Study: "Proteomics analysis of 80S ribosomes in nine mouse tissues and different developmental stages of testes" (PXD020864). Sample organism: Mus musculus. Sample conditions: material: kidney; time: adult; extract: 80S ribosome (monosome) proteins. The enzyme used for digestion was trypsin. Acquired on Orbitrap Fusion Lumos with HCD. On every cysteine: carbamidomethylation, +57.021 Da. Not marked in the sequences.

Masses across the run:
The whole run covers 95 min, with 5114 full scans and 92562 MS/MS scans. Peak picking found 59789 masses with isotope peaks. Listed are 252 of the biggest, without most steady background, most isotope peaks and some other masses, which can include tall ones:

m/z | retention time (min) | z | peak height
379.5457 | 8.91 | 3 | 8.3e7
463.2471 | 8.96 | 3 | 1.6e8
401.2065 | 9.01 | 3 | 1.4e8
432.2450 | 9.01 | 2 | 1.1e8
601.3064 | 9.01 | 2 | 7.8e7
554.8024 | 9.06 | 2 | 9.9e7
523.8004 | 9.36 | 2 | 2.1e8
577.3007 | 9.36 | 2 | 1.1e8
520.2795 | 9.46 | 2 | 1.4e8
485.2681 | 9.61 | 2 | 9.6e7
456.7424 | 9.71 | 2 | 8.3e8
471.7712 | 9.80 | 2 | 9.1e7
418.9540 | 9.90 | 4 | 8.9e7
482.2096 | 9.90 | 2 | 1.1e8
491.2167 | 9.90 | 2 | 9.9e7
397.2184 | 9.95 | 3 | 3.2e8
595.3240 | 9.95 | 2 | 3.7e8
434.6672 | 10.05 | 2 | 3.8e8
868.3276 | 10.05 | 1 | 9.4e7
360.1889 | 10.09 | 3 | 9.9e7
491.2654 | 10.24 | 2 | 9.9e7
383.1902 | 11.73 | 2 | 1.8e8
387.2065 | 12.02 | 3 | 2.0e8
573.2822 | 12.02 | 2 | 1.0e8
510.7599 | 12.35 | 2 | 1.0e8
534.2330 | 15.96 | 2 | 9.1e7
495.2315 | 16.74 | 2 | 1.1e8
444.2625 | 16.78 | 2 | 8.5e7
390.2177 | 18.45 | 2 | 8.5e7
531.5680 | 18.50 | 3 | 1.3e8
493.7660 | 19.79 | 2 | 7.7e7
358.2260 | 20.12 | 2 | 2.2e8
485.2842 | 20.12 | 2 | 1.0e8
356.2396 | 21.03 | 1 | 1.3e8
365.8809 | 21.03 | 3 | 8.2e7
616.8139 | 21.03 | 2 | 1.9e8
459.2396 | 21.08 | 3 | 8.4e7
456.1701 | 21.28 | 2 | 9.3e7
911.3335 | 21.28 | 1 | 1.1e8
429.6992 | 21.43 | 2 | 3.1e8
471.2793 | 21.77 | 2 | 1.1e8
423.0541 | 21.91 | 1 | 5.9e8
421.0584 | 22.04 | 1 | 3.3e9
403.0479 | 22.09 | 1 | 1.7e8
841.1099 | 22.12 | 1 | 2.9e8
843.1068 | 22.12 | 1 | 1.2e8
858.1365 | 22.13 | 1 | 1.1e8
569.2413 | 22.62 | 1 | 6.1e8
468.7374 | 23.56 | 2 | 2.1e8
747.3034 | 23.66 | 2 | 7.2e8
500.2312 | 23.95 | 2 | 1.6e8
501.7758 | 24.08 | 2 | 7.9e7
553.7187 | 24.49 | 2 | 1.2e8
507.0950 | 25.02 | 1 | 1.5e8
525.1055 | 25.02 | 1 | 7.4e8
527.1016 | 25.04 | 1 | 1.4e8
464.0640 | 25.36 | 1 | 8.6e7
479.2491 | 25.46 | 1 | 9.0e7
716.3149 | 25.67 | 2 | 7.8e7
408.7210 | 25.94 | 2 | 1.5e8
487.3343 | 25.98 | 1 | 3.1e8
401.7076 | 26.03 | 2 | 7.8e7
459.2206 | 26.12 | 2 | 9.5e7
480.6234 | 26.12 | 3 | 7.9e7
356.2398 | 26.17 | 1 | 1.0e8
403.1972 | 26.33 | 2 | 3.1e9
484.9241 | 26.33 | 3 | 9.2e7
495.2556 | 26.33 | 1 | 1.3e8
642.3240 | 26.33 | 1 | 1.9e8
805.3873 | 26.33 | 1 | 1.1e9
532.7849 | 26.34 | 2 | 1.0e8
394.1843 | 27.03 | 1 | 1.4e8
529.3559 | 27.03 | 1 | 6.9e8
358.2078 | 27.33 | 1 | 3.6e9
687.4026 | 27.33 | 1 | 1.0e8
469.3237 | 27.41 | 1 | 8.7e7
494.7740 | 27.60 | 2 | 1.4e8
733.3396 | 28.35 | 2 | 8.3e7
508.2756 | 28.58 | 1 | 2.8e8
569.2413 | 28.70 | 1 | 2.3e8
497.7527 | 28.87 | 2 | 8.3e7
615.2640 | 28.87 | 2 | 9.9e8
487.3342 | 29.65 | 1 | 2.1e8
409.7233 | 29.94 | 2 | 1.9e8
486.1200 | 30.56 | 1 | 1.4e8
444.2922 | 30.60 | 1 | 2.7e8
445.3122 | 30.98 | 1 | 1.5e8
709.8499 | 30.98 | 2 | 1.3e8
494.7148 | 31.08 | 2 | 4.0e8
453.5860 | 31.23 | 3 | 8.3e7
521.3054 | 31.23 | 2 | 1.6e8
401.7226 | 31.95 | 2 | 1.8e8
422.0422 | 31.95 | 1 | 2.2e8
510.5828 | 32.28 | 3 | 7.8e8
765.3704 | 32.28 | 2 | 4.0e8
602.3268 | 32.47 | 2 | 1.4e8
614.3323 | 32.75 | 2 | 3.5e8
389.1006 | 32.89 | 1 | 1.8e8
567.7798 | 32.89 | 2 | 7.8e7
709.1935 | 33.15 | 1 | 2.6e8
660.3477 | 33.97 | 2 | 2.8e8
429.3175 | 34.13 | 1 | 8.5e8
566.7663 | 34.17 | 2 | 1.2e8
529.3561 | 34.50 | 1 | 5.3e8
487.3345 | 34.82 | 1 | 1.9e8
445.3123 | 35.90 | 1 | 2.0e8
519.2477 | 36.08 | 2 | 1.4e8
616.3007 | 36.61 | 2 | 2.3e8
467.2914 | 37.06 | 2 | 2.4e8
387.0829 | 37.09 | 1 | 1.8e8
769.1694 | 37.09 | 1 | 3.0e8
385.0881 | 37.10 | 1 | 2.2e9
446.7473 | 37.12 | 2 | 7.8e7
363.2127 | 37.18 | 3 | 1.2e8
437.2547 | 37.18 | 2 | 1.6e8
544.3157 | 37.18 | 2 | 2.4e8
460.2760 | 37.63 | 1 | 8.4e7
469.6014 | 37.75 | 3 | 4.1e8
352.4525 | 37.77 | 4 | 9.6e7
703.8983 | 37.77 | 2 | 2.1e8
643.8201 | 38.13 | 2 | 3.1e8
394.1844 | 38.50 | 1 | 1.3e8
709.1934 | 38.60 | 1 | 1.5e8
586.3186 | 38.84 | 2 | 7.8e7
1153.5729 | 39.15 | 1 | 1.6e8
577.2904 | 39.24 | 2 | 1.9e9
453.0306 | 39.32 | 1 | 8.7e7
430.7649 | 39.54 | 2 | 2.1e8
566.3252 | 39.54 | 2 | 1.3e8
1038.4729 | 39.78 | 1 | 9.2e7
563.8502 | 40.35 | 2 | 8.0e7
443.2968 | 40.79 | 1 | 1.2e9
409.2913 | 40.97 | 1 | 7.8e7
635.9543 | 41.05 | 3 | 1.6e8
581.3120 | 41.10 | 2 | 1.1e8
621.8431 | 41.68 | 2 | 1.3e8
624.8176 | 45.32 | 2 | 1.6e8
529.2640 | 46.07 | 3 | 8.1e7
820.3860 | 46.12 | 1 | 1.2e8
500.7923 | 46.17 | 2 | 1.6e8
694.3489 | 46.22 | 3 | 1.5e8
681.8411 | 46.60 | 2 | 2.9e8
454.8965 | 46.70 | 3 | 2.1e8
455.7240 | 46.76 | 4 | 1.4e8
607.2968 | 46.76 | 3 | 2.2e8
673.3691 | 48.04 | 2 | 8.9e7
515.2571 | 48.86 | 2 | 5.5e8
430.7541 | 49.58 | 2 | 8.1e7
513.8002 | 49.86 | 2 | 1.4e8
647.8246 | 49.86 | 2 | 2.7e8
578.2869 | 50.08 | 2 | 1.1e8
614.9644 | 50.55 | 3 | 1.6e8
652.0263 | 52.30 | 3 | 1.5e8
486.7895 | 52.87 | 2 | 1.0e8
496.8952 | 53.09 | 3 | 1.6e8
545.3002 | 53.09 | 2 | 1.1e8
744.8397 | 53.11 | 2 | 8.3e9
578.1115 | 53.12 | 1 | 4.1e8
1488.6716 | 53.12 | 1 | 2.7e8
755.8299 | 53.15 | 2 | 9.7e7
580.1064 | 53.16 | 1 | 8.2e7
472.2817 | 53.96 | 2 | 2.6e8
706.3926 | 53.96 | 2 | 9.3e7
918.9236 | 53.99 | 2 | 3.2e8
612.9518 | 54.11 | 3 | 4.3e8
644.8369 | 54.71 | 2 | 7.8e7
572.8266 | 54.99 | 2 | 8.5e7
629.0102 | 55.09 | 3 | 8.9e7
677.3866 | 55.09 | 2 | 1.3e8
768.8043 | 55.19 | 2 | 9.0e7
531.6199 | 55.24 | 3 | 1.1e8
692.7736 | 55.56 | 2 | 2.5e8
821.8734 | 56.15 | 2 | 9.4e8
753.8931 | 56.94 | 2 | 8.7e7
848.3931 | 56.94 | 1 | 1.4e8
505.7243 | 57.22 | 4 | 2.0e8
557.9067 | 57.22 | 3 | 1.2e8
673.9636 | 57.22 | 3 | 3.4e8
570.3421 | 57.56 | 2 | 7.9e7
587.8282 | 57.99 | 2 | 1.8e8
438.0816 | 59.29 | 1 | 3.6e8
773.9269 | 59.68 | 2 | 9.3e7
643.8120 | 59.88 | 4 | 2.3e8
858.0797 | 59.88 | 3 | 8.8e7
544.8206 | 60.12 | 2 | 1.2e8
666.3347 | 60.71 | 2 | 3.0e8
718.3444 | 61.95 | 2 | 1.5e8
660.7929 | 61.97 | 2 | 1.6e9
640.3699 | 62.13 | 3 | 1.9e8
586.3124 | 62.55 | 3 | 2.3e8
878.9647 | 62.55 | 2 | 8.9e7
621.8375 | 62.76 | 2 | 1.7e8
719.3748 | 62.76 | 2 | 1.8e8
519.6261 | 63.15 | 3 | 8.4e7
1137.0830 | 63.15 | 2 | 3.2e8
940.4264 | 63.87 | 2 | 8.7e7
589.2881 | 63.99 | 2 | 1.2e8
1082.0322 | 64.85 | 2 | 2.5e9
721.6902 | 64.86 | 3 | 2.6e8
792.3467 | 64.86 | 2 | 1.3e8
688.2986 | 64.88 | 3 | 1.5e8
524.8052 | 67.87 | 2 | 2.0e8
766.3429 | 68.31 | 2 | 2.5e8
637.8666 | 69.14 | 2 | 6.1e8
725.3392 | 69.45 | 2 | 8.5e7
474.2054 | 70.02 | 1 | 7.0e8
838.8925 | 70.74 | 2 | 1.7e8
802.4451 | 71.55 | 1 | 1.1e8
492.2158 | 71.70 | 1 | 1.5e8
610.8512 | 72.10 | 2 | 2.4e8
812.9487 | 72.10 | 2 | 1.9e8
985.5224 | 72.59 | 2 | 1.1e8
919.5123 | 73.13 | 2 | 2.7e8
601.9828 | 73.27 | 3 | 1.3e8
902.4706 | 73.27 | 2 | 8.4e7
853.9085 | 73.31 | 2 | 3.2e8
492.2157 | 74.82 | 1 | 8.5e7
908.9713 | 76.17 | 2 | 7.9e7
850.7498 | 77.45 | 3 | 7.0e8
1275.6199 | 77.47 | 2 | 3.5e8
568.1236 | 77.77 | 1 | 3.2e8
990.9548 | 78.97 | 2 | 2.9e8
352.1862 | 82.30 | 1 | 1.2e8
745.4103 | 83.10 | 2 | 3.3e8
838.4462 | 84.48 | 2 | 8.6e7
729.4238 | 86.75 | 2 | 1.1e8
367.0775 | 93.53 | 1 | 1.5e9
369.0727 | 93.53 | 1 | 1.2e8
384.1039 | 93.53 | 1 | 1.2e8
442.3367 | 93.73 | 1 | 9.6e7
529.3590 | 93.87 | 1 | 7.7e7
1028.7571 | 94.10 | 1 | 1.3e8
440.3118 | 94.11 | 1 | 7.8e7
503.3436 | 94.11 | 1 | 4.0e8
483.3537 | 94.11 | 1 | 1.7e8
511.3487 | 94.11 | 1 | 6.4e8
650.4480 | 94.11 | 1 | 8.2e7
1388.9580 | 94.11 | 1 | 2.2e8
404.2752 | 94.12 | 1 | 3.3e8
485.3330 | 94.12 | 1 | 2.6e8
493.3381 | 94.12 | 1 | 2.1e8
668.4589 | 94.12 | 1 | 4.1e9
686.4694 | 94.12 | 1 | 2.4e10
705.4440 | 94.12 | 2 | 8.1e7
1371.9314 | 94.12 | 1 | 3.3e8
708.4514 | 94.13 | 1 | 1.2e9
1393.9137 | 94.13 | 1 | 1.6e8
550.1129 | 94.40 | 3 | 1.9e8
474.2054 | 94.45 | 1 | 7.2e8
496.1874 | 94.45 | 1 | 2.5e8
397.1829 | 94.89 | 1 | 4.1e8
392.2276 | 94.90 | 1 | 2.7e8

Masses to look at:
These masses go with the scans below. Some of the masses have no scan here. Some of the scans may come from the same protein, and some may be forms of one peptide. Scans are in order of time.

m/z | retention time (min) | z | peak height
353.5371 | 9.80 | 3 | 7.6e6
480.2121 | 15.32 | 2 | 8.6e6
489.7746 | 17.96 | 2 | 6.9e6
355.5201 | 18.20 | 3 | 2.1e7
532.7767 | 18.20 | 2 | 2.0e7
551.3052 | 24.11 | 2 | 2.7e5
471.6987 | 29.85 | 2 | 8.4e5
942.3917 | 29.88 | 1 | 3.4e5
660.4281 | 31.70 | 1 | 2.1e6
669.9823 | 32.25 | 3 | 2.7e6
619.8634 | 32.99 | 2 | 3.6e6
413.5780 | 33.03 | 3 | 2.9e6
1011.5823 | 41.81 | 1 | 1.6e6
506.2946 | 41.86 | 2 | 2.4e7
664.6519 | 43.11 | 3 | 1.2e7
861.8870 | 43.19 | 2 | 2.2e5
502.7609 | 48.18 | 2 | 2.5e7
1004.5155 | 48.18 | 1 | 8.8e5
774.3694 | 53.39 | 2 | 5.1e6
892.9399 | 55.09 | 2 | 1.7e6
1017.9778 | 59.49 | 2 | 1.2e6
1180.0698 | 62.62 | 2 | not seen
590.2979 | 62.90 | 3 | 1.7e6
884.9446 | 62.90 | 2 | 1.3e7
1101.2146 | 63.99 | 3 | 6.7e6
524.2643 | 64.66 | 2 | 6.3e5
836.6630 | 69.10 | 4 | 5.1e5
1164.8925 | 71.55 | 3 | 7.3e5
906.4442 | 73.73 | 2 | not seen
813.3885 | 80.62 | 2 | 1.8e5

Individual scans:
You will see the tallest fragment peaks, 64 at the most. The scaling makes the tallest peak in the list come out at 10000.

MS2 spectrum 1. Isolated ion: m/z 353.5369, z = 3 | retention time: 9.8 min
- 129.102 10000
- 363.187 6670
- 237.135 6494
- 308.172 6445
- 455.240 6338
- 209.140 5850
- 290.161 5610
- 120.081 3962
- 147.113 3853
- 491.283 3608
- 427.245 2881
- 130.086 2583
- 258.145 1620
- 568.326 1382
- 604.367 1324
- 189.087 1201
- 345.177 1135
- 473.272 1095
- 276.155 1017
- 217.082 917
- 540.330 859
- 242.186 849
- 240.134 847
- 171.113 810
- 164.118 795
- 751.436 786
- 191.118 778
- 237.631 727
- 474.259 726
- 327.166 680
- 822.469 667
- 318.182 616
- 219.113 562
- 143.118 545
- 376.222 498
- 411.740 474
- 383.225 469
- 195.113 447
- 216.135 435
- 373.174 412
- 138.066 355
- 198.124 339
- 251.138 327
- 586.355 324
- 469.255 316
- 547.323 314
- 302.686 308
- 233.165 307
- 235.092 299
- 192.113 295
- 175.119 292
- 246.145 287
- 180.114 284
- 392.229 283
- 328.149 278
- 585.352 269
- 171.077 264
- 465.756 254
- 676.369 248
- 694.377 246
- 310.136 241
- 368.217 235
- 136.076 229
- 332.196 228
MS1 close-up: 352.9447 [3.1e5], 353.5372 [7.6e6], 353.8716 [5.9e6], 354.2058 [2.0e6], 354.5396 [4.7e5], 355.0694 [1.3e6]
Likeliest peptide: HVAFLKSEK 0.99
Protein: N-acyl-aromatic-L-amino acid amidohydrolase (carboxylate-forming) (Acy3, Q91XE4)
Fragment ions: {"120.081": "imm. F", "129.102": "y1-H2O", "130.086": "y1-NH3", "143.118": "int VA-CO", "147.113": "y1", "171.113": "int VA", "189.087": "int SE-CO", "191.118": "int AF-CO", "198.124": "int KS-H2O", "209.140": "a2", "216.135": "int KS", "217.082": "int SE", "219.113": "int AF", "237.135": "b2", "237.631": "y4-NH3++", "242.186": "int LK", "246.145": "y4++", "258.145": "y2-H2O", "276.155": "y2", "290.161": "b3-H2O", "302.686": "y5++", "308.172": "b3", "318.182": "int VAF", "332.196": "int AFL", "345.177": "y3-H2O", "363.187": "y3", "376.222": "y6++", "383.225": "b7-H2O++", "392.229": "b7++", "411.740": "y7++", "427.245": "a4", "455.240": "b4", "473.272": "y4-H2O", "474.259": "y4-NH3", "491.283": "y4", "540.330": "a5", "568.326": "b5", "586.355": "y5-H2O", "604.367": "y5", "751.436": "y6", "822.469": "y7"}

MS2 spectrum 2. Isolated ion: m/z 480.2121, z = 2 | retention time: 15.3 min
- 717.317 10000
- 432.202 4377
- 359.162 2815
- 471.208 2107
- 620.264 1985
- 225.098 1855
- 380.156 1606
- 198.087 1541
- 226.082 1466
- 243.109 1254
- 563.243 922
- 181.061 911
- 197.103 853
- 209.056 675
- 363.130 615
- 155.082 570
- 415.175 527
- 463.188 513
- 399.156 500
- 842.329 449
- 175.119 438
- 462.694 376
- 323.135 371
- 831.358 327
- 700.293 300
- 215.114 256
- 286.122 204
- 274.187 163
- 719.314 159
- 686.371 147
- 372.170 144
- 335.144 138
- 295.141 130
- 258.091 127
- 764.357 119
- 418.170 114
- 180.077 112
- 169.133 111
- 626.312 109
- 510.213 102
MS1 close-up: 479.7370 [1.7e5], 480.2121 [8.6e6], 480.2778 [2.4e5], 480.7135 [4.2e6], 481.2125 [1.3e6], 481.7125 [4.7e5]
Likeliest peptide: QNPGMPCR 0.99
Protein: N-acyl-aromatic-L-amino acid amidohydrolase (carboxylate-forming) (Acy3, Q91XE4)
Fragment ions: {"155.082": "int PG", "175.119": "y1", "215.114": "a2", "225.098": "b2-H2O", "226.082": "b2-NH3", "243.109": "b2", "258.091": "int PC", "286.122": "int PGM", "323.135": "b3-NH3", "359.162": "y6++", "380.156": "b4-NH3", "415.175": "y3-NH3", "432.202": "y3", "471.208": "parent-H2O++", "510.213": "b5-H2O", "563.243": "y4", "620.264": "y5", "700.293": "y6-NH3", "717.317": "y6", "831.358": "y7"}

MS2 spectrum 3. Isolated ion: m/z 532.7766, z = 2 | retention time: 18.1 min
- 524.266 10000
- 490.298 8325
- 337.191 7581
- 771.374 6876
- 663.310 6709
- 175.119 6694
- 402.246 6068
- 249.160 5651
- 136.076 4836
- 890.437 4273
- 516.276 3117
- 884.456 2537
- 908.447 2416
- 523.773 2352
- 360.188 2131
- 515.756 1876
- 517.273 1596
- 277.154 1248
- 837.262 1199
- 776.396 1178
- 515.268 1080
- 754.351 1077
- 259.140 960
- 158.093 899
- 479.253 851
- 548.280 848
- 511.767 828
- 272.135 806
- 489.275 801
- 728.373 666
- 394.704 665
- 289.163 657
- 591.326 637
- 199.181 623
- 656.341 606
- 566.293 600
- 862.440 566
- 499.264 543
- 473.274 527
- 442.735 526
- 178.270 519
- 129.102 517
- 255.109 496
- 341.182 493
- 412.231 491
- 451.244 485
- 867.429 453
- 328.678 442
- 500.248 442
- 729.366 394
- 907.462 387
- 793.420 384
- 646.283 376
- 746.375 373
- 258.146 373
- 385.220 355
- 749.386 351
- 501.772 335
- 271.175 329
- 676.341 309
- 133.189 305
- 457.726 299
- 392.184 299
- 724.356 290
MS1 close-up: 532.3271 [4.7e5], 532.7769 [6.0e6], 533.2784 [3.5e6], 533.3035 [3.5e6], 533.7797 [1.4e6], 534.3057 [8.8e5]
Likeliest peptide: YLDRDLNR 0.99
Protein: N-acyl-aromatic-L-amino acid amidohydrolase (carboxylate-forming) (Acy3, Q91XE4)
Fragment ions: {"136.076": "imm. Y", "158.093": "y1-NH3", "175.119": "y1", "249.160": "a2", "259.140": "y4++", "272.135": "y2-NH3", "277.154": "b2", "289.163": "y2", "328.678": "y5-NH3++", "337.191": "y5++", "385.220": "y3-NH3", "392.184": "b3", "394.704": "y6++", "402.246": "y3", "442.735": "y7-NH3++", "451.244": "y7++", "499.264": "y4-H2O", "500.248": "y4-NH3", "517.273": "y4", "523.773": "parent-H2O++", "524.266": "parent-NH3++", "548.280": "b4", "646.283": "b5-NH3", "656.341": "y5-NH3", "663.310": "b5", "771.374": "y6-NH3", "776.396": "b6", "862.440": "a7", "884.456": "y7-NH3", "890.437": "b7"}

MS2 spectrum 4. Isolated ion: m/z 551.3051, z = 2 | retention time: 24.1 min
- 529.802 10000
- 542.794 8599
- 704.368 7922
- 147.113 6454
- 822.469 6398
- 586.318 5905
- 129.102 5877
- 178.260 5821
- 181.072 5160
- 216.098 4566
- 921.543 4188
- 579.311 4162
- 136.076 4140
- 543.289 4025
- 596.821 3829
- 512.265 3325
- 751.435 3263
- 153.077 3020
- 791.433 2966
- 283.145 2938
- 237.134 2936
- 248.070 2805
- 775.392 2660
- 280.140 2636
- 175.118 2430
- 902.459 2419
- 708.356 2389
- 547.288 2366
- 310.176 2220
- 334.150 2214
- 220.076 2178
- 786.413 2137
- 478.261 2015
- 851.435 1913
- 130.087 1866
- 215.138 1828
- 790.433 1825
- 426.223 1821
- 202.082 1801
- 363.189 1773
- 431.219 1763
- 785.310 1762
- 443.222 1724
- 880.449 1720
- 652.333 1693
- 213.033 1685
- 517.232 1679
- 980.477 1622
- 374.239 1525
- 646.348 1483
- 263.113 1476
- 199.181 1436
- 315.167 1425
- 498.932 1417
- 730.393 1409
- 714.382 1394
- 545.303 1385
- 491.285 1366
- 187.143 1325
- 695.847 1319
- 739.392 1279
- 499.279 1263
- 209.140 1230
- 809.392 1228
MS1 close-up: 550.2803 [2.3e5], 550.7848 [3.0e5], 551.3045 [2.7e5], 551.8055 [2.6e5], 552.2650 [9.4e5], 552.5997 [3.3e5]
Compared with scan 1, this peptide measures about 43.01 Da heavier. Shared peaks include scan 1's y1, y3, y4, y6 and y7. Moved by the same mass: that scan's b2 to 280.140.
Likeliest peptide: [Carbamyl]-HVAFLKSEK 0.85; else anything else 0.15
Protein: N-acyl-aromatic-L-amino acid amidohydrolase (carboxylate-forming) (Acy3, Q91XE4)
Fragment ions: {"129.102": "y1-H2O", "130.087": "y1-NH3", "147.113": "y1", "153.077": "a1", "181.072": "b1", "280.140": "b2", "363.189": "y3", "478.261": "b8++", "491.285": "y4", "542.794": "parent-NH3++", "751.435": "y6", "822.469": "y7", "921.543": "y8"}

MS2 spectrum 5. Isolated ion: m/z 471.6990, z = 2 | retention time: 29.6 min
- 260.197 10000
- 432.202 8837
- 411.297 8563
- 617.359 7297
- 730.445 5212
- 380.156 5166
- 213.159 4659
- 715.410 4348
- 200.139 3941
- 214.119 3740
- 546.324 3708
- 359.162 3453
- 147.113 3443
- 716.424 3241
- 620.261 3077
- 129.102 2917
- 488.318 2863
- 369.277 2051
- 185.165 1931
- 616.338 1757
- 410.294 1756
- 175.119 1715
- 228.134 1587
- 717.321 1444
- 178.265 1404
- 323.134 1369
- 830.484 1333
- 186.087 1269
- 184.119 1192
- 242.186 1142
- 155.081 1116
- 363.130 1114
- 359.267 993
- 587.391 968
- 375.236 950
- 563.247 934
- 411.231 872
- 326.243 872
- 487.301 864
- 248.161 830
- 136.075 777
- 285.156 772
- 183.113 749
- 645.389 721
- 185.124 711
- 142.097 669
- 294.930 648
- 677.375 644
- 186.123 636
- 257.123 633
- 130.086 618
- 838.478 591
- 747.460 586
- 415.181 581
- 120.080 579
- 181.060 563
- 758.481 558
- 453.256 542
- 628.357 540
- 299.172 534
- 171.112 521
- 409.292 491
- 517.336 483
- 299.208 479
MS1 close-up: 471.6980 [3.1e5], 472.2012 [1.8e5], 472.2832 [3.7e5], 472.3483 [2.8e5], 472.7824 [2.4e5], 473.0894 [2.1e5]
Compared with scan 2, this peptide measures about 17.03 Da lighter. The peaks in common include that scan's y1, y3, y4, y5, y6 and y6++.
Likeliest peptide: [Gln->pyro-Glu]-QNPGMPCR 0.99
Protein: N-acyl-aromatic-L-amino acid amidohydrolase (carboxylate-forming) (Acy3, Q91XE4)
Fragment ions: {"175.119": "y1", "323.134": "b3", "359.162": "y6++", "363.130": "b4-NH3", "380.156": "b4", "432.202": "y3", "563.247": "y4", "620.261": "y5", "717.321": "y6"}

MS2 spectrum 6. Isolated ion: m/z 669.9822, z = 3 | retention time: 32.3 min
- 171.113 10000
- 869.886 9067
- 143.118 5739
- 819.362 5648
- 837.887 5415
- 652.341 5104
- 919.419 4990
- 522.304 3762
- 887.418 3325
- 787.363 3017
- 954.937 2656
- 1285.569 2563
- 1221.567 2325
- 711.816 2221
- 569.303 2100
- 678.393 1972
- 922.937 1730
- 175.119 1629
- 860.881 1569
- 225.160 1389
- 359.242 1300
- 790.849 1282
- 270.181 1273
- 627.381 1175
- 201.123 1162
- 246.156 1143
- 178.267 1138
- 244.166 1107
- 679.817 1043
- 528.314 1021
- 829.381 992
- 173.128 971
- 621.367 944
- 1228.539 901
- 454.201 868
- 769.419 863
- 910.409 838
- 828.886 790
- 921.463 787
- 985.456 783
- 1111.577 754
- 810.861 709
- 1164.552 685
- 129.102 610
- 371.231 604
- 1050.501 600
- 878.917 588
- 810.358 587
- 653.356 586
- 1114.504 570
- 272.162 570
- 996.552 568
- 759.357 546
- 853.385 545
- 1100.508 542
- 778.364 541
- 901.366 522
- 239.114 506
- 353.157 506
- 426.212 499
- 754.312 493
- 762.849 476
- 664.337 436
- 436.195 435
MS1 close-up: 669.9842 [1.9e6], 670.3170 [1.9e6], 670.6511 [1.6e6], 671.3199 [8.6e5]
Likeliest peptide: VAVTGGTHGNEM[Oxidation]CGVYLAR 0.99
Protein: N-acyl-aromatic-L-amino acid amidohydrolase (carboxylate-forming) (Acy3, Q91XE4)
Fragment ions: {"143.118": "a2", "171.113": "b2", "173.128": "int VT-CO", "175.119": "y1", "201.123": "int VT", "239.114": "int TH", "246.156": "y2", "270.181": "b3", "272.162": "int AVT", "353.157": "int GGTH", "359.242": "y3", "371.231": "b4", "522.304": "y4", "621.367": "y5", "678.393": "y6", "679.817": "y12-CH4SO++", "711.816": "y12++", "787.363": "y15-CH4SO++", "790.849": "y14++", "810.358": "y15-H2O++", "810.861": "y15-H2O++ isotope", "819.362": "y15++", "837.887": "y16-CH4SO++", "860.881": "y16-H2O++", "869.886": "y16++", "887.418": "y17-CH4SO++", "910.409": "y17-H2O++", "919.419": "y17++", "921.463": "y8-CH4SO", "922.937": "y18-CH4SO++", "954.937": "y18++", "985.456": "y8", "1050.501": "y9-CH4SO", "1114.504": "y9", "1164.552": "y10-CH4SO", "1221.567": "y11-CH4SO", "1228.539": "y10", "1285.569": "y11"}
Likely co-fragmented peptide: GAVDGGLSIPHSTK, charge 2, m/z 669.85; its peaks: y5 569.303, y7 769.419, y10 996.552, y11 1111.577

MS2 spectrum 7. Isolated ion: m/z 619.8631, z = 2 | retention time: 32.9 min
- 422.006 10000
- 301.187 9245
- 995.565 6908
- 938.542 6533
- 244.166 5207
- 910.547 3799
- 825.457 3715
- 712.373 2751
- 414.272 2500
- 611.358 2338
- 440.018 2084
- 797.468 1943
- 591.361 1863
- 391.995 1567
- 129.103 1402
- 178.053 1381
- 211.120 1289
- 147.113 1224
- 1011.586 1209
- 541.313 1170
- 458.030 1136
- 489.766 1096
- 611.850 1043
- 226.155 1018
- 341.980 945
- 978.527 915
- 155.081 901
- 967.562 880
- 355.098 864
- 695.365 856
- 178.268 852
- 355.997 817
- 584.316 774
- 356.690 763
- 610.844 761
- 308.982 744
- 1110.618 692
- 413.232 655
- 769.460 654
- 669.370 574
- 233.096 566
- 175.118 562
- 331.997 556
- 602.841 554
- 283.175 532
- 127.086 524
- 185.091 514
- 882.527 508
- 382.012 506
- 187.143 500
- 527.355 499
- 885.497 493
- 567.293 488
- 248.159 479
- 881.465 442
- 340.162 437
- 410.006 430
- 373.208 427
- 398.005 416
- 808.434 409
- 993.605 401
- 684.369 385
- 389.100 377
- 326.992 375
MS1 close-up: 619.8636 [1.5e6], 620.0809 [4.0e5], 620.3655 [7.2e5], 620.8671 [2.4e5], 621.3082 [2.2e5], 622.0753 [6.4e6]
Likeliest peptide: ARELNQLLGPK 0.99
Protein: N-acyl-aromatic-L-amino acid amidohydrolase (carboxylate-forming) (Acy3, Q91XE4)
Fragment ions: {"127.086": "int GP-CO", "129.103": "y1-H2O", "147.113": "y1", "155.081": "int GP", "211.120": "b2-NH3", "226.155": "y2-H2O", "244.166": "y2", "283.175": "y3-H2O", "301.187": "y3", "340.162": "b3-NH3", "356.690": "b6++", "413.232": "b7++", "414.272": "y4", "489.766": "b9-NH3++", "527.355": "y5", "567.293": "b5-NH3", "584.316": "b5", "611.358": "parent-NH3++", "712.373": "b6", "769.460": "y7", "797.468": "a7", "808.434": "b7-NH3", "825.457": "b7", "910.547": "a8", "938.542": "b8", "978.527": "b9-NH3", "995.565": "b9", "1011.586": "y9"}

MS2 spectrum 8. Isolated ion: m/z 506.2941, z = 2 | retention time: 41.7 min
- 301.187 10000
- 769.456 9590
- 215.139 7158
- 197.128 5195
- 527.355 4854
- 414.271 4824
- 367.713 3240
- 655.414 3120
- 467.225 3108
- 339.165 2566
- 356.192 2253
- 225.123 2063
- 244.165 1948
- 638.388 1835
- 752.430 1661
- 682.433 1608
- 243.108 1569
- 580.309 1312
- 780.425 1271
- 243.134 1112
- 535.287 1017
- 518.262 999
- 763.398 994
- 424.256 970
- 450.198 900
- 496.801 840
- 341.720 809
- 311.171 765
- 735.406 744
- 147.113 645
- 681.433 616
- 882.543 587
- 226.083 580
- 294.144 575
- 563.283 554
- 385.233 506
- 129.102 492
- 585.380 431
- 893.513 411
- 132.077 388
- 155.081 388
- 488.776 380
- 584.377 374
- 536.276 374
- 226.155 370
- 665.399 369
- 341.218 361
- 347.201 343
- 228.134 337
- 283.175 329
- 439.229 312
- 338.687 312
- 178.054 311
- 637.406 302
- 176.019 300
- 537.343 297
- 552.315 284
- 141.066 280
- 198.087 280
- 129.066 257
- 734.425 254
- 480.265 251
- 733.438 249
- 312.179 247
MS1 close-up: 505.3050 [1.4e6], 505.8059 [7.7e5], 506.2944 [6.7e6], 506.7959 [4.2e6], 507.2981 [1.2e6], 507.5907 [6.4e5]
Relative to scan 7, this peptide measures about 227.14 Da lighter. Shared peaks include that scan's y1, y2, y3, y4, y5 and y7.
Likeliest peptide: ELNQLLGPK 0.99
Protein: N-acyl-aromatic-L-amino acid amidohydrolase (carboxylate-forming) (Acy3, Q91XE4)
Fragment ions: {"129.102": "y1-H2O", "147.113": "y1", "155.081": "int GP", "215.139": "a2", "225.123": "b2-H2O", "226.155": "y2-H2O", "228.134": "int LN", "243.108": "int NQ", "243.134": "b2", "244.165": "y2", "283.175": "y3-H2O", "301.187": "y3", "339.165": "b3-H2O", "356.192": "int LNQ", "385.233": "y7++", "414.271": "y4", "467.225": "b4-H2O", "527.355": "y5", "580.309": "b5-H2O", "638.388": "y6-NH3", "655.414": "y6", "752.430": "y7-NH3", "769.456": "y7", "882.543": "y8"}

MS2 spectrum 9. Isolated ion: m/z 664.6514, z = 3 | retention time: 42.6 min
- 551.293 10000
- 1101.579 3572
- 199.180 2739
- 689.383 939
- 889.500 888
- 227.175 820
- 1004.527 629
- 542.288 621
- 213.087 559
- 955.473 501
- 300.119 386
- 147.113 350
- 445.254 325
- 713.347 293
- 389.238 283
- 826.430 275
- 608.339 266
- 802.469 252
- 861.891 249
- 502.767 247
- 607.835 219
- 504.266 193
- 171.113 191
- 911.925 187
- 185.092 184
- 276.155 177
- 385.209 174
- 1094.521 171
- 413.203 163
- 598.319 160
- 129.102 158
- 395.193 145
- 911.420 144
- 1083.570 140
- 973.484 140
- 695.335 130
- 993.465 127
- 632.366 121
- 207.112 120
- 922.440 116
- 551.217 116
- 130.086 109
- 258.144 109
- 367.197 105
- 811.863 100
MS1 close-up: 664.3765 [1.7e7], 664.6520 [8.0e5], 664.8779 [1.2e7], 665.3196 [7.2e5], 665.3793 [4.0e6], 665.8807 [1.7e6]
Relative to scan 6, this peptide measures about 15.99 Da lighter. Shared peaks include scan 6's b2. Shifted by that mass, divided by the ion's charge: scan 6's y16++ to 861.891, y17++ to 911.420.
Likeliest peptide: VAVTGGTHGNEMCGVYLAR 0.60; else anything else 0.40
Protein: N-acyl-aromatic-L-amino acid amidohydrolase (carboxylate-forming) (Acy3, Q91XE4), if the peptide is right
Fragment ions: {"171.113": "b2", "861.891": "y16++", "911.420": "y17++", "911.925": "y17++ isotope"}
Likely co-fragmented peptide: LIPDSIGKDIEK, charge 2, m/z 664.38; its peaks: y1 147.113, b2 227.175, y2 276.155, y3 389.238, y4 504.266, y6 689.383, y7 802.469, y8 889.500, y9 1004.527, y10 1101.579

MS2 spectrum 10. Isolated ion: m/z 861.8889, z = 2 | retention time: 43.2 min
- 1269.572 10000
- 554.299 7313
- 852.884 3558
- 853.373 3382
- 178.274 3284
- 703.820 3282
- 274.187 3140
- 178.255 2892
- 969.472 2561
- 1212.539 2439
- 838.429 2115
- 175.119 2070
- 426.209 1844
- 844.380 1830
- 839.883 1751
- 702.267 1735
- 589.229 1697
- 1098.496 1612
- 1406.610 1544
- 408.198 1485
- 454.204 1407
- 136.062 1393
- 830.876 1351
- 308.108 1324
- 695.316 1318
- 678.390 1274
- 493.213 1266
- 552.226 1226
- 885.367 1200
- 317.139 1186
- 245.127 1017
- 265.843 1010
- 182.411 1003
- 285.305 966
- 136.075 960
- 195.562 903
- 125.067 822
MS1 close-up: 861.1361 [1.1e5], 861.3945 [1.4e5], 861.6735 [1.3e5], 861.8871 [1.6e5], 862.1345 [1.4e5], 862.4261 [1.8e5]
Likeliest peptide: TGGTHGNEMCGVYLAR 0.99
Protein: N-acyl-aromatic-L-amino acid amidohydrolase (carboxylate-forming) (Acy3, Q91XE4)
Fragment ions: {"136.075": "imm. Y", "175.119": "y1", "426.209": "a5", "454.204": "b5", "493.213": "b6-H2O", "678.390": "y6", "695.316": "y12-NH3++", "703.820": "y12++", "838.429": "y7", "852.884": "parent-H2O++", "853.373": "parent-NH3++", "885.367": "b9", "969.472": "y8", "1098.496": "y9", "1212.539": "y10", "1269.572": "y11", "1406.610": "y12"}

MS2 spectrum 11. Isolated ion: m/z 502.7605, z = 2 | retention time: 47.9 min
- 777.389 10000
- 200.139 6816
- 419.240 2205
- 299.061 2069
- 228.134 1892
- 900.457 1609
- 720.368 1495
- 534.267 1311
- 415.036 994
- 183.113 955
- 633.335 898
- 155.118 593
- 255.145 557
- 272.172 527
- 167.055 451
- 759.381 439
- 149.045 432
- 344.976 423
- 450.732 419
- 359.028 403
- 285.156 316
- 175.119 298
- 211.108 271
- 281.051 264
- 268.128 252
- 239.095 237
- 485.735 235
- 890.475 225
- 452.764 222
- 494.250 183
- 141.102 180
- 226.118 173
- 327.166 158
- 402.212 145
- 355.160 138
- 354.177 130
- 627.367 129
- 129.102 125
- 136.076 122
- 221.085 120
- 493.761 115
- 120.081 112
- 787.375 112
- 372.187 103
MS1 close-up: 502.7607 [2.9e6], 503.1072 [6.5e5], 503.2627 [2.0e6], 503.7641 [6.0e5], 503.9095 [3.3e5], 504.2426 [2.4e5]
Likeliest peptide: NLGSVDFPR 0.99
Protein: N-acyl-aromatic-L-amino acid amidohydrolase (carboxylate-forming) (Acy3, Q91XE4)
Fragment ions: {"120.081": "imm. F", "175.119": "y1", "200.139": "a2", "211.108": "b2-NH3", "228.134": "b2", "255.145": "y2-NH3", "268.128": "b3-NH3", "272.172": "y2", "285.156": "b3", "354.177": "b4-H2O", "355.160": "b4-NH3", "372.187": "b4", "402.212": "y3-NH3", "419.240": "y3", "493.761": "parent-H2O++", "494.250": "parent-NH3++", "534.267": "y4", "633.335": "y5", "720.368": "y6", "759.381": "y7-H2O", "777.389": "y7", "890.475": "y8"}

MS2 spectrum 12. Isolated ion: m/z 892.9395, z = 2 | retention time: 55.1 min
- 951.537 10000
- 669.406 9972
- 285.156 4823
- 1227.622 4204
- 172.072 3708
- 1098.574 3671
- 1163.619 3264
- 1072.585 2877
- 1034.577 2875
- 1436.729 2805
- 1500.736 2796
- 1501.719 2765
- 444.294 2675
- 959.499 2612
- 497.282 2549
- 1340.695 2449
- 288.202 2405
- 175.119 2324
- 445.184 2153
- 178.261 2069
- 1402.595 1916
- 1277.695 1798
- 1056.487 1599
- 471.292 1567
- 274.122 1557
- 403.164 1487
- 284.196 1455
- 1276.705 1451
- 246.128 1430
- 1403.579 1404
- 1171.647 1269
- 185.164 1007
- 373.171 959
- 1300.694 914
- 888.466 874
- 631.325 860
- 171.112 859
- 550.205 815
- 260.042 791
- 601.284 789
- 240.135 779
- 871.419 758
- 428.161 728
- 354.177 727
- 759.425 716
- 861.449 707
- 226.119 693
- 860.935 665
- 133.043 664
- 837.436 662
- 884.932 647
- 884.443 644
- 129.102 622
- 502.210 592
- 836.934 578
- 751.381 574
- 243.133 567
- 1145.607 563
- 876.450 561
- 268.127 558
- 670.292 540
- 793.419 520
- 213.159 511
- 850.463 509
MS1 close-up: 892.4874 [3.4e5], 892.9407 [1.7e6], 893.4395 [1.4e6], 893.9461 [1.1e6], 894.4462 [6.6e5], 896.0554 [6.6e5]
Likeliest peptide: NGICLEM[Oxidation]GPQPQGVLR 0.99
Protein: N-acyl-aromatic-L-amino acid amidohydrolase (carboxylate-forming) (Acy3, Q91XE4)
Fragment ions: {"133.043": "imm. C(cam)", "171.112": "int GI", "172.072": "b2", "175.119": "y1", "185.164": "int VL-CO", "213.159": "int VL", "226.119": "int PQ", "243.133": "int LE", "246.128": "int IC-CO", "268.127": "b3-NH3", "274.122": "int IC", "285.156": "b3", "288.202": "y2", "354.177": "int QPQ", "403.164": "int CLE", "428.161": "b4-NH3", "444.294": "y4", "445.184": "b4", "669.406": "y6", "670.292": "b6-NH3", "884.443": "parent-NH3++", "951.537": "y9", "1034.577": "y10-CH4SO", "1098.574": "y10", "1163.619": "y11-CH4SO", "1227.622": "y11", "1276.705": "y12-CH4SO", "1340.695": "y12", "1436.729": "y13-CH4SO", "1500.736": "y13"}

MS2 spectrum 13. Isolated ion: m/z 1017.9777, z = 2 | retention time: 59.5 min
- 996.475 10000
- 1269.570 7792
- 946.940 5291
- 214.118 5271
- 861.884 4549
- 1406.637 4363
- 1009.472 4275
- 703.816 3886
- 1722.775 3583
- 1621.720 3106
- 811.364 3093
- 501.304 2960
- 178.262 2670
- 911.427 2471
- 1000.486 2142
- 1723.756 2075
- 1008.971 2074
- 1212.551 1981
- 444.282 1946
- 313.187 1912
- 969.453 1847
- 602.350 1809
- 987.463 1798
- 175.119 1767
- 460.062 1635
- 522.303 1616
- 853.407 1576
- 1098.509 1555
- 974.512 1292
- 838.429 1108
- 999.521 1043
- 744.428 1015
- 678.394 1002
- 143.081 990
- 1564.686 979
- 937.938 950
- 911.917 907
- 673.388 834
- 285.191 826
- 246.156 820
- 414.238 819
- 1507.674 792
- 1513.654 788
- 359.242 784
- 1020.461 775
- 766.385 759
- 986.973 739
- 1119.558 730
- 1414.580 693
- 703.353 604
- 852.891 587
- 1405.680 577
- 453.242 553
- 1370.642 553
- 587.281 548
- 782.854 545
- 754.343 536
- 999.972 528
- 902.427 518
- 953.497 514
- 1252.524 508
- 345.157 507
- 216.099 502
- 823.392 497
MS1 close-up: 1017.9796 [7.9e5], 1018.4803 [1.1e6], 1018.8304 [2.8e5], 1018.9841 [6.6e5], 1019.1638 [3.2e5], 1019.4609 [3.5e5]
Relative to scan 6, the neutral mass is about 27.02 Da heavier. The peaks in common include that scan's y1, y2, y3, y4 and y6.
Likeliest peptide: [Carbamyl]-VAVTGGTHGNEMCGVYLAR 0.85; else anything else 0.15
Protein: N-acyl-aromatic-L-amino acid amidohydrolase (carboxylate-forming) (Acy3, Q91XE4)
Fragment ions: {"143.081": "b1", "175.119": "y1", "214.118": "b2", "216.099": "int TGG", "246.156": "y2", "285.191": "a3", "313.187": "b3", "359.242": "y3", "414.238": "b4", "453.242": "b5-H2O", "522.303": "y4", "678.394": "y6", "703.816": "y12++", "754.343": "y13++", "766.385": "b8", "782.854": "y14++", "811.364": "y15++", "838.429": "y7", "852.891": "y16-H2O++", "861.884": "y16++", "902.427": "y17-H2O++", "911.427": "y17++", "937.938": "y18-H2O++", "946.940": "y18++", "969.453": "y8", "1008.971": "parent-H2O++", "1009.472": "parent-NH3++", "1098.509": "y9", "1212.551": "y10", "1269.570": "y11", "1406.637": "y12", "1414.580": "b14", "1507.674": "y13", "1513.654": "b15", "1564.686": "y14", "1621.720": "y15", "1722.775": "y16"}

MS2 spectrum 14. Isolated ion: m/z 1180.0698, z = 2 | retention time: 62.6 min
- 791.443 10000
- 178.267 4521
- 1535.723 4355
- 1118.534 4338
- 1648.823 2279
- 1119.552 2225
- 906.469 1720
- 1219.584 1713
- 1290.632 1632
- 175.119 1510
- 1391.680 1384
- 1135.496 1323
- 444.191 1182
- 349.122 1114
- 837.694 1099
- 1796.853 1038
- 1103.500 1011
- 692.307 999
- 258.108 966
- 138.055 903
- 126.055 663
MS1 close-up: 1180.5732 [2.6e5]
Likeliest peptide: SCTLTFLGSTATPDDPYEVKR picked at isotope +1 0.99
Protein: N-acyl-aromatic-L-amino acid amidohydrolase (carboxylate-forming) (Acy3, Q91XE4)
Fragment ions: {"175.119": "y1", "349.122": "b3", "444.191": "b4-H2O", "692.307": "b6-H2O", "791.443": "y6", "906.469": "y7", "1118.534": "y9", "1219.584": "y10", "1290.632": "y11", "1391.680": "y12", "1535.723": "y14", "1648.823": "y15"}

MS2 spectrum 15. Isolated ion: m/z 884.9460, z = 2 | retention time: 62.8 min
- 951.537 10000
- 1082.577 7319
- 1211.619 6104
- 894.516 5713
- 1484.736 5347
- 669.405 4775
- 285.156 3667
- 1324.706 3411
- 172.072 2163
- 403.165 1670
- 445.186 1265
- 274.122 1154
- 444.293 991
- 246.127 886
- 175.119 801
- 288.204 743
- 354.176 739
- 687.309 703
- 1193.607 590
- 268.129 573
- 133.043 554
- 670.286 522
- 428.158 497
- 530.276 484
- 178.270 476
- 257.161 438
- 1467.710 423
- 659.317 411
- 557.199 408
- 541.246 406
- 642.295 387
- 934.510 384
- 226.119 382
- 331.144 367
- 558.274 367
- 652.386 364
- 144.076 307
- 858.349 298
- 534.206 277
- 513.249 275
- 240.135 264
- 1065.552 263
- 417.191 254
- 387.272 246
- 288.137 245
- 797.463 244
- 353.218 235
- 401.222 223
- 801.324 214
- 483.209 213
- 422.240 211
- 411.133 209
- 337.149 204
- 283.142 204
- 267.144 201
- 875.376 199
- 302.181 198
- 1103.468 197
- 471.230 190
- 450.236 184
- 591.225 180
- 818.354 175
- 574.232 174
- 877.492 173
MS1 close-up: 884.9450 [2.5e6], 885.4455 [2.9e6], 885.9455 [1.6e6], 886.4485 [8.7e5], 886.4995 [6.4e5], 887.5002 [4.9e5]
Relative to scan 12, the neutral mass is about 15.99 Da lighter. Recurring here: that scan's b2, b3, b4, y1, y2, y4, y6 and y9. Shifted by that mass: scan 12's y10 to 1082.577, y11 to 1211.619, y12 to 1324.706, y13 to 1484.736.
Likeliest peptide: NGICLEMGPQPQGVLR 0.99
Protein: N-acyl-aromatic-L-amino acid amidohydrolase (carboxylate-forming) (Acy3, Q91XE4)
Fragment ions: {"133.043": "imm. C(cam)", "144.076": "a2", "172.072": "b2", "175.119": "y1", "226.119": "int PQ", "246.127": "int IC-CO", "257.161": "a3", "267.144": "b3-H2O", "268.129": "b3-NH3", "274.122": "int IC", "283.142": "int GPQ", "285.156": "b3", "288.204": "y2", "331.144": "int GIC", "354.176": "int QPQ", "387.272": "y3", "403.165": "int CLE", "417.191": "a4", "428.158": "b4-NH3", "444.293": "y4", "445.186": "b4", "530.276": "a5", "534.206": "int CLEM", "541.246": "b5-NH3", "558.274": "b5", "659.317": "a6", "669.405": "y6", "670.286": "b6-NH3", "687.309": "b6", "797.463": "y7", "801.324": "b7-NH3", "818.354": "b7", "858.349": "b8-NH3", "875.376": "b8", "877.492": "y8-NH3", "894.516": "y8", "934.510": "y9-NH3", "951.537": "y9", "1065.552": "y10-NH3", "1082.577": "y10", "1193.607": "y11-H2O", "1211.619": "y11", "1324.706": "y12", "1467.710": "y13-NH3", "1484.736": "y13"}

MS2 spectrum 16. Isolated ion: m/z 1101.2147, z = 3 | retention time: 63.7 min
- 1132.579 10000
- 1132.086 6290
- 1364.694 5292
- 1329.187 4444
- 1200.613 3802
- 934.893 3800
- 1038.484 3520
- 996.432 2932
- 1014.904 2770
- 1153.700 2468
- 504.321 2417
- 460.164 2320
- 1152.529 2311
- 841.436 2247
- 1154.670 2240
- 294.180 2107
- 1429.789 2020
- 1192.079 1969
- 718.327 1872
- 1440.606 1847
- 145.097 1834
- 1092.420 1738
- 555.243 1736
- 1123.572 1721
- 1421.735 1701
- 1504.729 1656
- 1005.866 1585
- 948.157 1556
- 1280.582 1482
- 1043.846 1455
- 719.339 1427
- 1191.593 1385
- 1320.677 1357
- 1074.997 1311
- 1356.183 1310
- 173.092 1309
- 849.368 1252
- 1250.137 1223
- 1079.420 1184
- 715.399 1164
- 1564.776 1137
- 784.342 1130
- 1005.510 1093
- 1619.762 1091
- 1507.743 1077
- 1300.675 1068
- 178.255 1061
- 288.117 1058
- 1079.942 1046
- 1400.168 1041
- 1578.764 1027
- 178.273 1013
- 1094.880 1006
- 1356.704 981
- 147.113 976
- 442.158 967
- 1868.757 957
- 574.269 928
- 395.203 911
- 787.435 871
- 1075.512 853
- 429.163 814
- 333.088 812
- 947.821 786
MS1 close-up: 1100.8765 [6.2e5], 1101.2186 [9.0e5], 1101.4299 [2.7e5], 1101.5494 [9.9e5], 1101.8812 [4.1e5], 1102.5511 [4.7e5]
Likeliest peptide: TADGDLAGTVHPQLQDHDFEPLRPGEPIFK picked at isotope +1 0.99
Protein: N-acyl-aromatic-L-amino acid amidohydrolase (carboxylate-forming) (Acy3, Q91XE4)
Fragment ions: {"145.097": "a2", "147.113": "y1", "173.092": "b2", "288.117": "b3", "294.180": "y2", "395.203": "int GTVH", "442.158": "b5-H2O", "460.164": "b5", "504.321": "y4", "555.243": "b6-H2O", "715.399": "y12++", "784.342": "b9-H2O", "787.435": "y7", "841.436": "y14++", "1038.484": "b11", "1094.880": "parent-H2O+++", "1123.572": "y19-NH3++", "1132.086": "y19++", "1132.579": "y19++ isotope", "1191.593": "y20-H2O++", "1192.079": "y20-NH3++", "1200.613": "y20++", "1250.137": "y21++", "1300.675": "y22++", "1320.677": "y23-NH3++", "1329.187": "y23++", "1356.183": "y24-NH3++", "1364.694": "y24++", "1429.789": "y12", "1504.729": "b15", "1564.776": "y28++", "1619.762": "b16"}

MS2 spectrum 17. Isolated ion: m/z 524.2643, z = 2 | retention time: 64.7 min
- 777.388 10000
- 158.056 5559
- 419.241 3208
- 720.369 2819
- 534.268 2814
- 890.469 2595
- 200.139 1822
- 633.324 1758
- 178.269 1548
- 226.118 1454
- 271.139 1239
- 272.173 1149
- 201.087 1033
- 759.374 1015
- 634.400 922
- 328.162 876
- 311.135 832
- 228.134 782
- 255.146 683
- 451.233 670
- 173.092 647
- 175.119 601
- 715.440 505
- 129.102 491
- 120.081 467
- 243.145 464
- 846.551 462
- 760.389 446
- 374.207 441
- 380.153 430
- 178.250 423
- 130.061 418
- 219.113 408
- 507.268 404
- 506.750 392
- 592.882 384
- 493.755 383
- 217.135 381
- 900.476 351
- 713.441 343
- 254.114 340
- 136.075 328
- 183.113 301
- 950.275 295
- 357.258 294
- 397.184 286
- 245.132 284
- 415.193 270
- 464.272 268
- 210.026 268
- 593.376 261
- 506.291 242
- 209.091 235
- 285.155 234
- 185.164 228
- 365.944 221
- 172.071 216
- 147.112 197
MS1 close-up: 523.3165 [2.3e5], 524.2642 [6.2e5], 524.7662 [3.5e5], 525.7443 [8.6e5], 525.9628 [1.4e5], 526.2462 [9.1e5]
Relative to scan 11, this peptide measures about 43.01 Da heavier. Shared peaks include scan 11's y1, y2, y3, y4, y6, y7 and y8. Shifted by that mass: that scan's b2 to 271.139, b3 to 328.162, b4 to 415.193.
Likeliest peptide: [Carbamyl]-NLGSVDFPR 0.85; else anything else 0.15
Protein: N-acyl-aromatic-L-amino acid amidohydrolase (carboxylate-forming) (Acy3, Q91XE4)
Fragment ions: {"120.081": "imm. F", "130.061": "a1", "158.056": "b1", "175.119": "y1", "243.145": "a2", "254.114": "b2-NH3", "255.146": "y2-NH3", "271.139": "b2", "272.173": "y2", "311.135": "b3-NH3", "328.162": "b3", "397.184": "b4-H2O", "415.193": "b4", "419.241": "y3", "534.268": "y4", "720.369": "y6", "759.374": "y7-H2O", "777.388": "y7", "890.469": "y8"}

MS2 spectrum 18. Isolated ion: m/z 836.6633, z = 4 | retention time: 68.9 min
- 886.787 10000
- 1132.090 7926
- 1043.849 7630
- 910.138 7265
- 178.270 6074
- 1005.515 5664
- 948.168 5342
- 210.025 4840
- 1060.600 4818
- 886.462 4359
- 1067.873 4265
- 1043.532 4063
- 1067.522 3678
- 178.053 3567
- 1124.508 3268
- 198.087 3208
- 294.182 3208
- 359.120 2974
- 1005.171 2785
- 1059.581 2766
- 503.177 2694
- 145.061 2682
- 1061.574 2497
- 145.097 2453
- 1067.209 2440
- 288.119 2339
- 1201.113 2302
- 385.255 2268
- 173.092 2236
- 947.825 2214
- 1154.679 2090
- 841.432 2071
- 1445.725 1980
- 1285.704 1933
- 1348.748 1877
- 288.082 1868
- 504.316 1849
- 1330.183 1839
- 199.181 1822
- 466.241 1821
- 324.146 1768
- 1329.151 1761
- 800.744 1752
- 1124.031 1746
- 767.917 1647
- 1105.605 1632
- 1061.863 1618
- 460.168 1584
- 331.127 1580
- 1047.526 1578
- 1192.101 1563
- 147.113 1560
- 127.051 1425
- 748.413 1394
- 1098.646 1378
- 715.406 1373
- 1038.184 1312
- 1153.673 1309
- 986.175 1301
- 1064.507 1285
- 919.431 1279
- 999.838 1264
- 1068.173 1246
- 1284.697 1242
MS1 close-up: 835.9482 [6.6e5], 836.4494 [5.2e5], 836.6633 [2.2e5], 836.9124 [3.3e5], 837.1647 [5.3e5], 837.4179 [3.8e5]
Likeliest peptide: [Carbamyl]-TADGDLAGTVHPQLQDHDFEPLRPGEPIFK 0.50; else anything else 0.50
Protein: N-acyl-aromatic-L-amino acid amidohydrolase (carboxylate-forming) (Acy3, Q91XE4), if the peptide is right
Fragment ions: {"145.061": "b1", "147.113": "y1", "198.087": "b2-H2O", "288.082": "int DGD", "294.182": "y2", "331.127": "b3", "359.120": "int ADGD", "503.177": "b5", "504.316": "y4", "715.406": "y12++", "800.744": "y20+++", "841.432": "y14++", "886.462": "y23+++", "910.138": "y24+++", "947.825": "y25+++", "948.168": "y25+++ isotope", "986.175": "y26+++", "1005.171": "y27+++", "1043.532": "y28+++", "1067.209": "y29+++", "1132.090": "y19++", "1153.673": "y10", "1192.101": "y20-NH3++", "1329.151": "y23++"}

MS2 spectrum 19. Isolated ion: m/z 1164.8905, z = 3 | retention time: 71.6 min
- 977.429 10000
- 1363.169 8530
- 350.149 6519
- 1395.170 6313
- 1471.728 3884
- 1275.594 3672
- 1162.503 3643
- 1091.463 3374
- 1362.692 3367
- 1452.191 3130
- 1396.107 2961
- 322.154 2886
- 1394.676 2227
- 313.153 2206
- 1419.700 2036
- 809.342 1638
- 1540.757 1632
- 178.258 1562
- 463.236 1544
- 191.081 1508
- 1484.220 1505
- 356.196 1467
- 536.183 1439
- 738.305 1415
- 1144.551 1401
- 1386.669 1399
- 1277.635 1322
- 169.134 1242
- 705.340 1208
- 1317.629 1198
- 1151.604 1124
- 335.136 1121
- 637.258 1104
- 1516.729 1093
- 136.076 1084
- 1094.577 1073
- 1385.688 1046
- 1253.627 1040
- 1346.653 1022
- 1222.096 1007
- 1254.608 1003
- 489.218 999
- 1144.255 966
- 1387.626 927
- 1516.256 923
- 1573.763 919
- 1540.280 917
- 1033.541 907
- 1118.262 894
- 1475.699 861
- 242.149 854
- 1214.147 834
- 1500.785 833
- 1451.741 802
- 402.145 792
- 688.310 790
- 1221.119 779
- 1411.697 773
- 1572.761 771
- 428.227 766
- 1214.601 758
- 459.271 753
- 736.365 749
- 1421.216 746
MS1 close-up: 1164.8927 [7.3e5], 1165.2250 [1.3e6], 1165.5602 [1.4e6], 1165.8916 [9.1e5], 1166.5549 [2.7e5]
Likeliest peptide: YWLQNPGELQRPSFSAM[Oxidation]PVLANPAATAACCR 0.90
Protein: N-acyl-aromatic-L-amino acid amidohydrolase (carboxylate-forming) (Acy3, Q91XE4)
Fragment ions: {"136.076": "imm. Y", "242.149": "int LQ", "322.154": "a2", "350.149": "b2", "356.196": "int LQN", "428.227": "int WLQ", "463.236": "b3", "489.218": "y9++", "637.258": "y5", "688.310": "b5-NH3", "705.340": "b5", "736.365": "y14++", "738.305": "y6", "809.342": "y7", "977.429": "y9", "1091.463": "y10", "1162.503": "y11", "1275.594": "y12", "1317.629": "y24++", "1385.688": "b11", "1394.676": "y26++", "1395.170": "y26++ isotope", "1419.700": "b26-H2O++", "1471.728": "y14"}

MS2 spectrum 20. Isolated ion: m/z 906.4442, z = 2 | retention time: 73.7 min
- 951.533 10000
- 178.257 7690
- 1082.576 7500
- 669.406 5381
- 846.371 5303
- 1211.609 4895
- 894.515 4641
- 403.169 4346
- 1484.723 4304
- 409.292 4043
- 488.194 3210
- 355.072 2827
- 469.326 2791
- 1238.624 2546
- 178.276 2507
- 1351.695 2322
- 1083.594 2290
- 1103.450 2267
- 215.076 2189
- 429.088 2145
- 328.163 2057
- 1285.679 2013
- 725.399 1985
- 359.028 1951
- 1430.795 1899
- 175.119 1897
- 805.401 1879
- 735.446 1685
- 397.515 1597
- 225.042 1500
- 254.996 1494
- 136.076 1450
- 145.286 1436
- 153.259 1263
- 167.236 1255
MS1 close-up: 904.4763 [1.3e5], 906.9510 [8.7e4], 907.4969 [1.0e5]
Compared with scan 15, this peptide measures about 43.00 Da heavier. Shared peaks include scan 15's y1, y6, y8, y9, y10, y11 and y13. Moved by the same mass: scan 15's b4 to 488.194.
Likeliest peptide: [Carbamyl]-NGICLEMGPQPQGVLR 0.80; else anything else 0.20
Protein: N-acyl-aromatic-L-amino acid amidohydrolase (carboxylate-forming) (Acy3, Q91XE4), if the peptide is right
Fragment ions: {"175.119": "y1", "215.076": "b2", "328.163": "b3", "488.194": "b4", "669.406": "y6", "894.515": "y8", "951.533": "y9", "1082.576": "y10", "1211.609": "y11", "1484.723": "y13"}

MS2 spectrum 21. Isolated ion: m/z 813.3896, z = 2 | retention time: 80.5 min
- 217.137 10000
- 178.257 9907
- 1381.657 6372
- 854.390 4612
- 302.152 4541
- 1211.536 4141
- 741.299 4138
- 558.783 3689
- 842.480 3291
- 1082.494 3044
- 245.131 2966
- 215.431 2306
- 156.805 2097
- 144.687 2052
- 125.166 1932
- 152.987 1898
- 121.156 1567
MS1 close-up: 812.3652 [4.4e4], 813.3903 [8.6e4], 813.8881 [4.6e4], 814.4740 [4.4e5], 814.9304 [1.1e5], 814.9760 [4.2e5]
Likeliest peptide: MIGLEDLIDDNYSK 0.90
Protein: FGGY carbohydrate kinase domain-containing protein (Fggy, A2AJL3)
Fragment ions: {"217.137": "a2", "245.131": "b2", "302.152": "b3", "741.299": "y6", "854.390": "y7", "1082.494": "y9", "1211.536": "y10", "1381.657": "y12"}

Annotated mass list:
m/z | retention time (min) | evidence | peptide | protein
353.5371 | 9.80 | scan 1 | HVAFLKSEK | Acy3
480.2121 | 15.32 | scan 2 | QNPGMPCR | Acy3
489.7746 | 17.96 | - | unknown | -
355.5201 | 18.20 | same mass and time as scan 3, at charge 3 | YLDRDLNR | Acy3
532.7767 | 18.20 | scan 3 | YLDRDLNR | Acy3
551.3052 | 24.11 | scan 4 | [Carbamyl]-HVAFLKSEK | Acy3
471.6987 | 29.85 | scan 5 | [Gln->pyro-Glu]-QNPGMPCR | Acy3
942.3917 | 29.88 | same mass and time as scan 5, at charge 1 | [Gln->pyro-Glu]-QNPGMPCR | Acy3
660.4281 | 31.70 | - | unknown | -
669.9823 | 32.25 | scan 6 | VAVTGGTHGNEM[Oxidation]CGVYLAR | Acy3
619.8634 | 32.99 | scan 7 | ARELNQLLGPK | Acy3
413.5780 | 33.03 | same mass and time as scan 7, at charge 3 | ARELNQLLGPK | Acy3
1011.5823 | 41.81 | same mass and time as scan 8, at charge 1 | ELNQLLGPK | Acy3
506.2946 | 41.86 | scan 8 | ELNQLLGPK | Acy3
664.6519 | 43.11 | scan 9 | VAVTGGTHGNEMCGVYLAR (uncertain) | Acy3, if the peptide is right
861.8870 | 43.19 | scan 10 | TGGTHGNEMCGVYLAR | Acy3
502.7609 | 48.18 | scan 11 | NLGSVDFPR | Acy3
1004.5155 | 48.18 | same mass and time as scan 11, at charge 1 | NLGSVDFPR | Acy3
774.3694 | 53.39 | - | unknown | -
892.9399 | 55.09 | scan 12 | NGICLEM[Oxidation]GPQPQGVLR | Acy3
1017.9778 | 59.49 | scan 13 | [Carbamyl]-VAVTGGTHGNEMCGVYLAR | Acy3
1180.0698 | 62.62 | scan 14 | SCTLTFLGSTATPDDPYEVKR picked at isotope +1 | Acy3
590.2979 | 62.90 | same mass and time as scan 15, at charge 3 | NGICLEMGPQPQGVLR | Acy3
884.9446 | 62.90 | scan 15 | NGICLEMGPQPQGVLR | Acy3
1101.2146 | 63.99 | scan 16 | TADGDLAGTVHPQLQDHDFEPLRPGEPIFK picked at isotope +1 | Acy3
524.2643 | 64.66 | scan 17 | [Carbamyl]-NLGSVDFPR | Acy3
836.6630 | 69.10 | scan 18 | [Carbamyl]-TADGDLAGTVHPQLQDHDFEPLRPGEPIFK (uncertain) | Acy3, if the peptide is right
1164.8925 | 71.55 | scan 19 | YWLQNPGELQRPSFSAM[Oxidation]PVLANPAATAACCR | Acy3
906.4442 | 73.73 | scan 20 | [Carbamyl]-NGICLEMGPQPQGVLR (uncertain) | Acy3, if the peptide is right
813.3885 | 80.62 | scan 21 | MIGLEDLIDDNYSK | Fggy

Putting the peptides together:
- Scans 1, 2, 3, 4, 5, 6, 7, 8, 10, 11, 12, 13, 14, 15, 16, 17 and 19: 12 peptides of N-acyl-aromatic-L-amino acid amidohydrolase (carboxylate-forming) (Acy3, Q91XE4). These scans cover residues 14-103, 145-152, 172-187, 224-262 and 291-299 of its 318 residues. Scans 9, 18 and 20 may belong here too.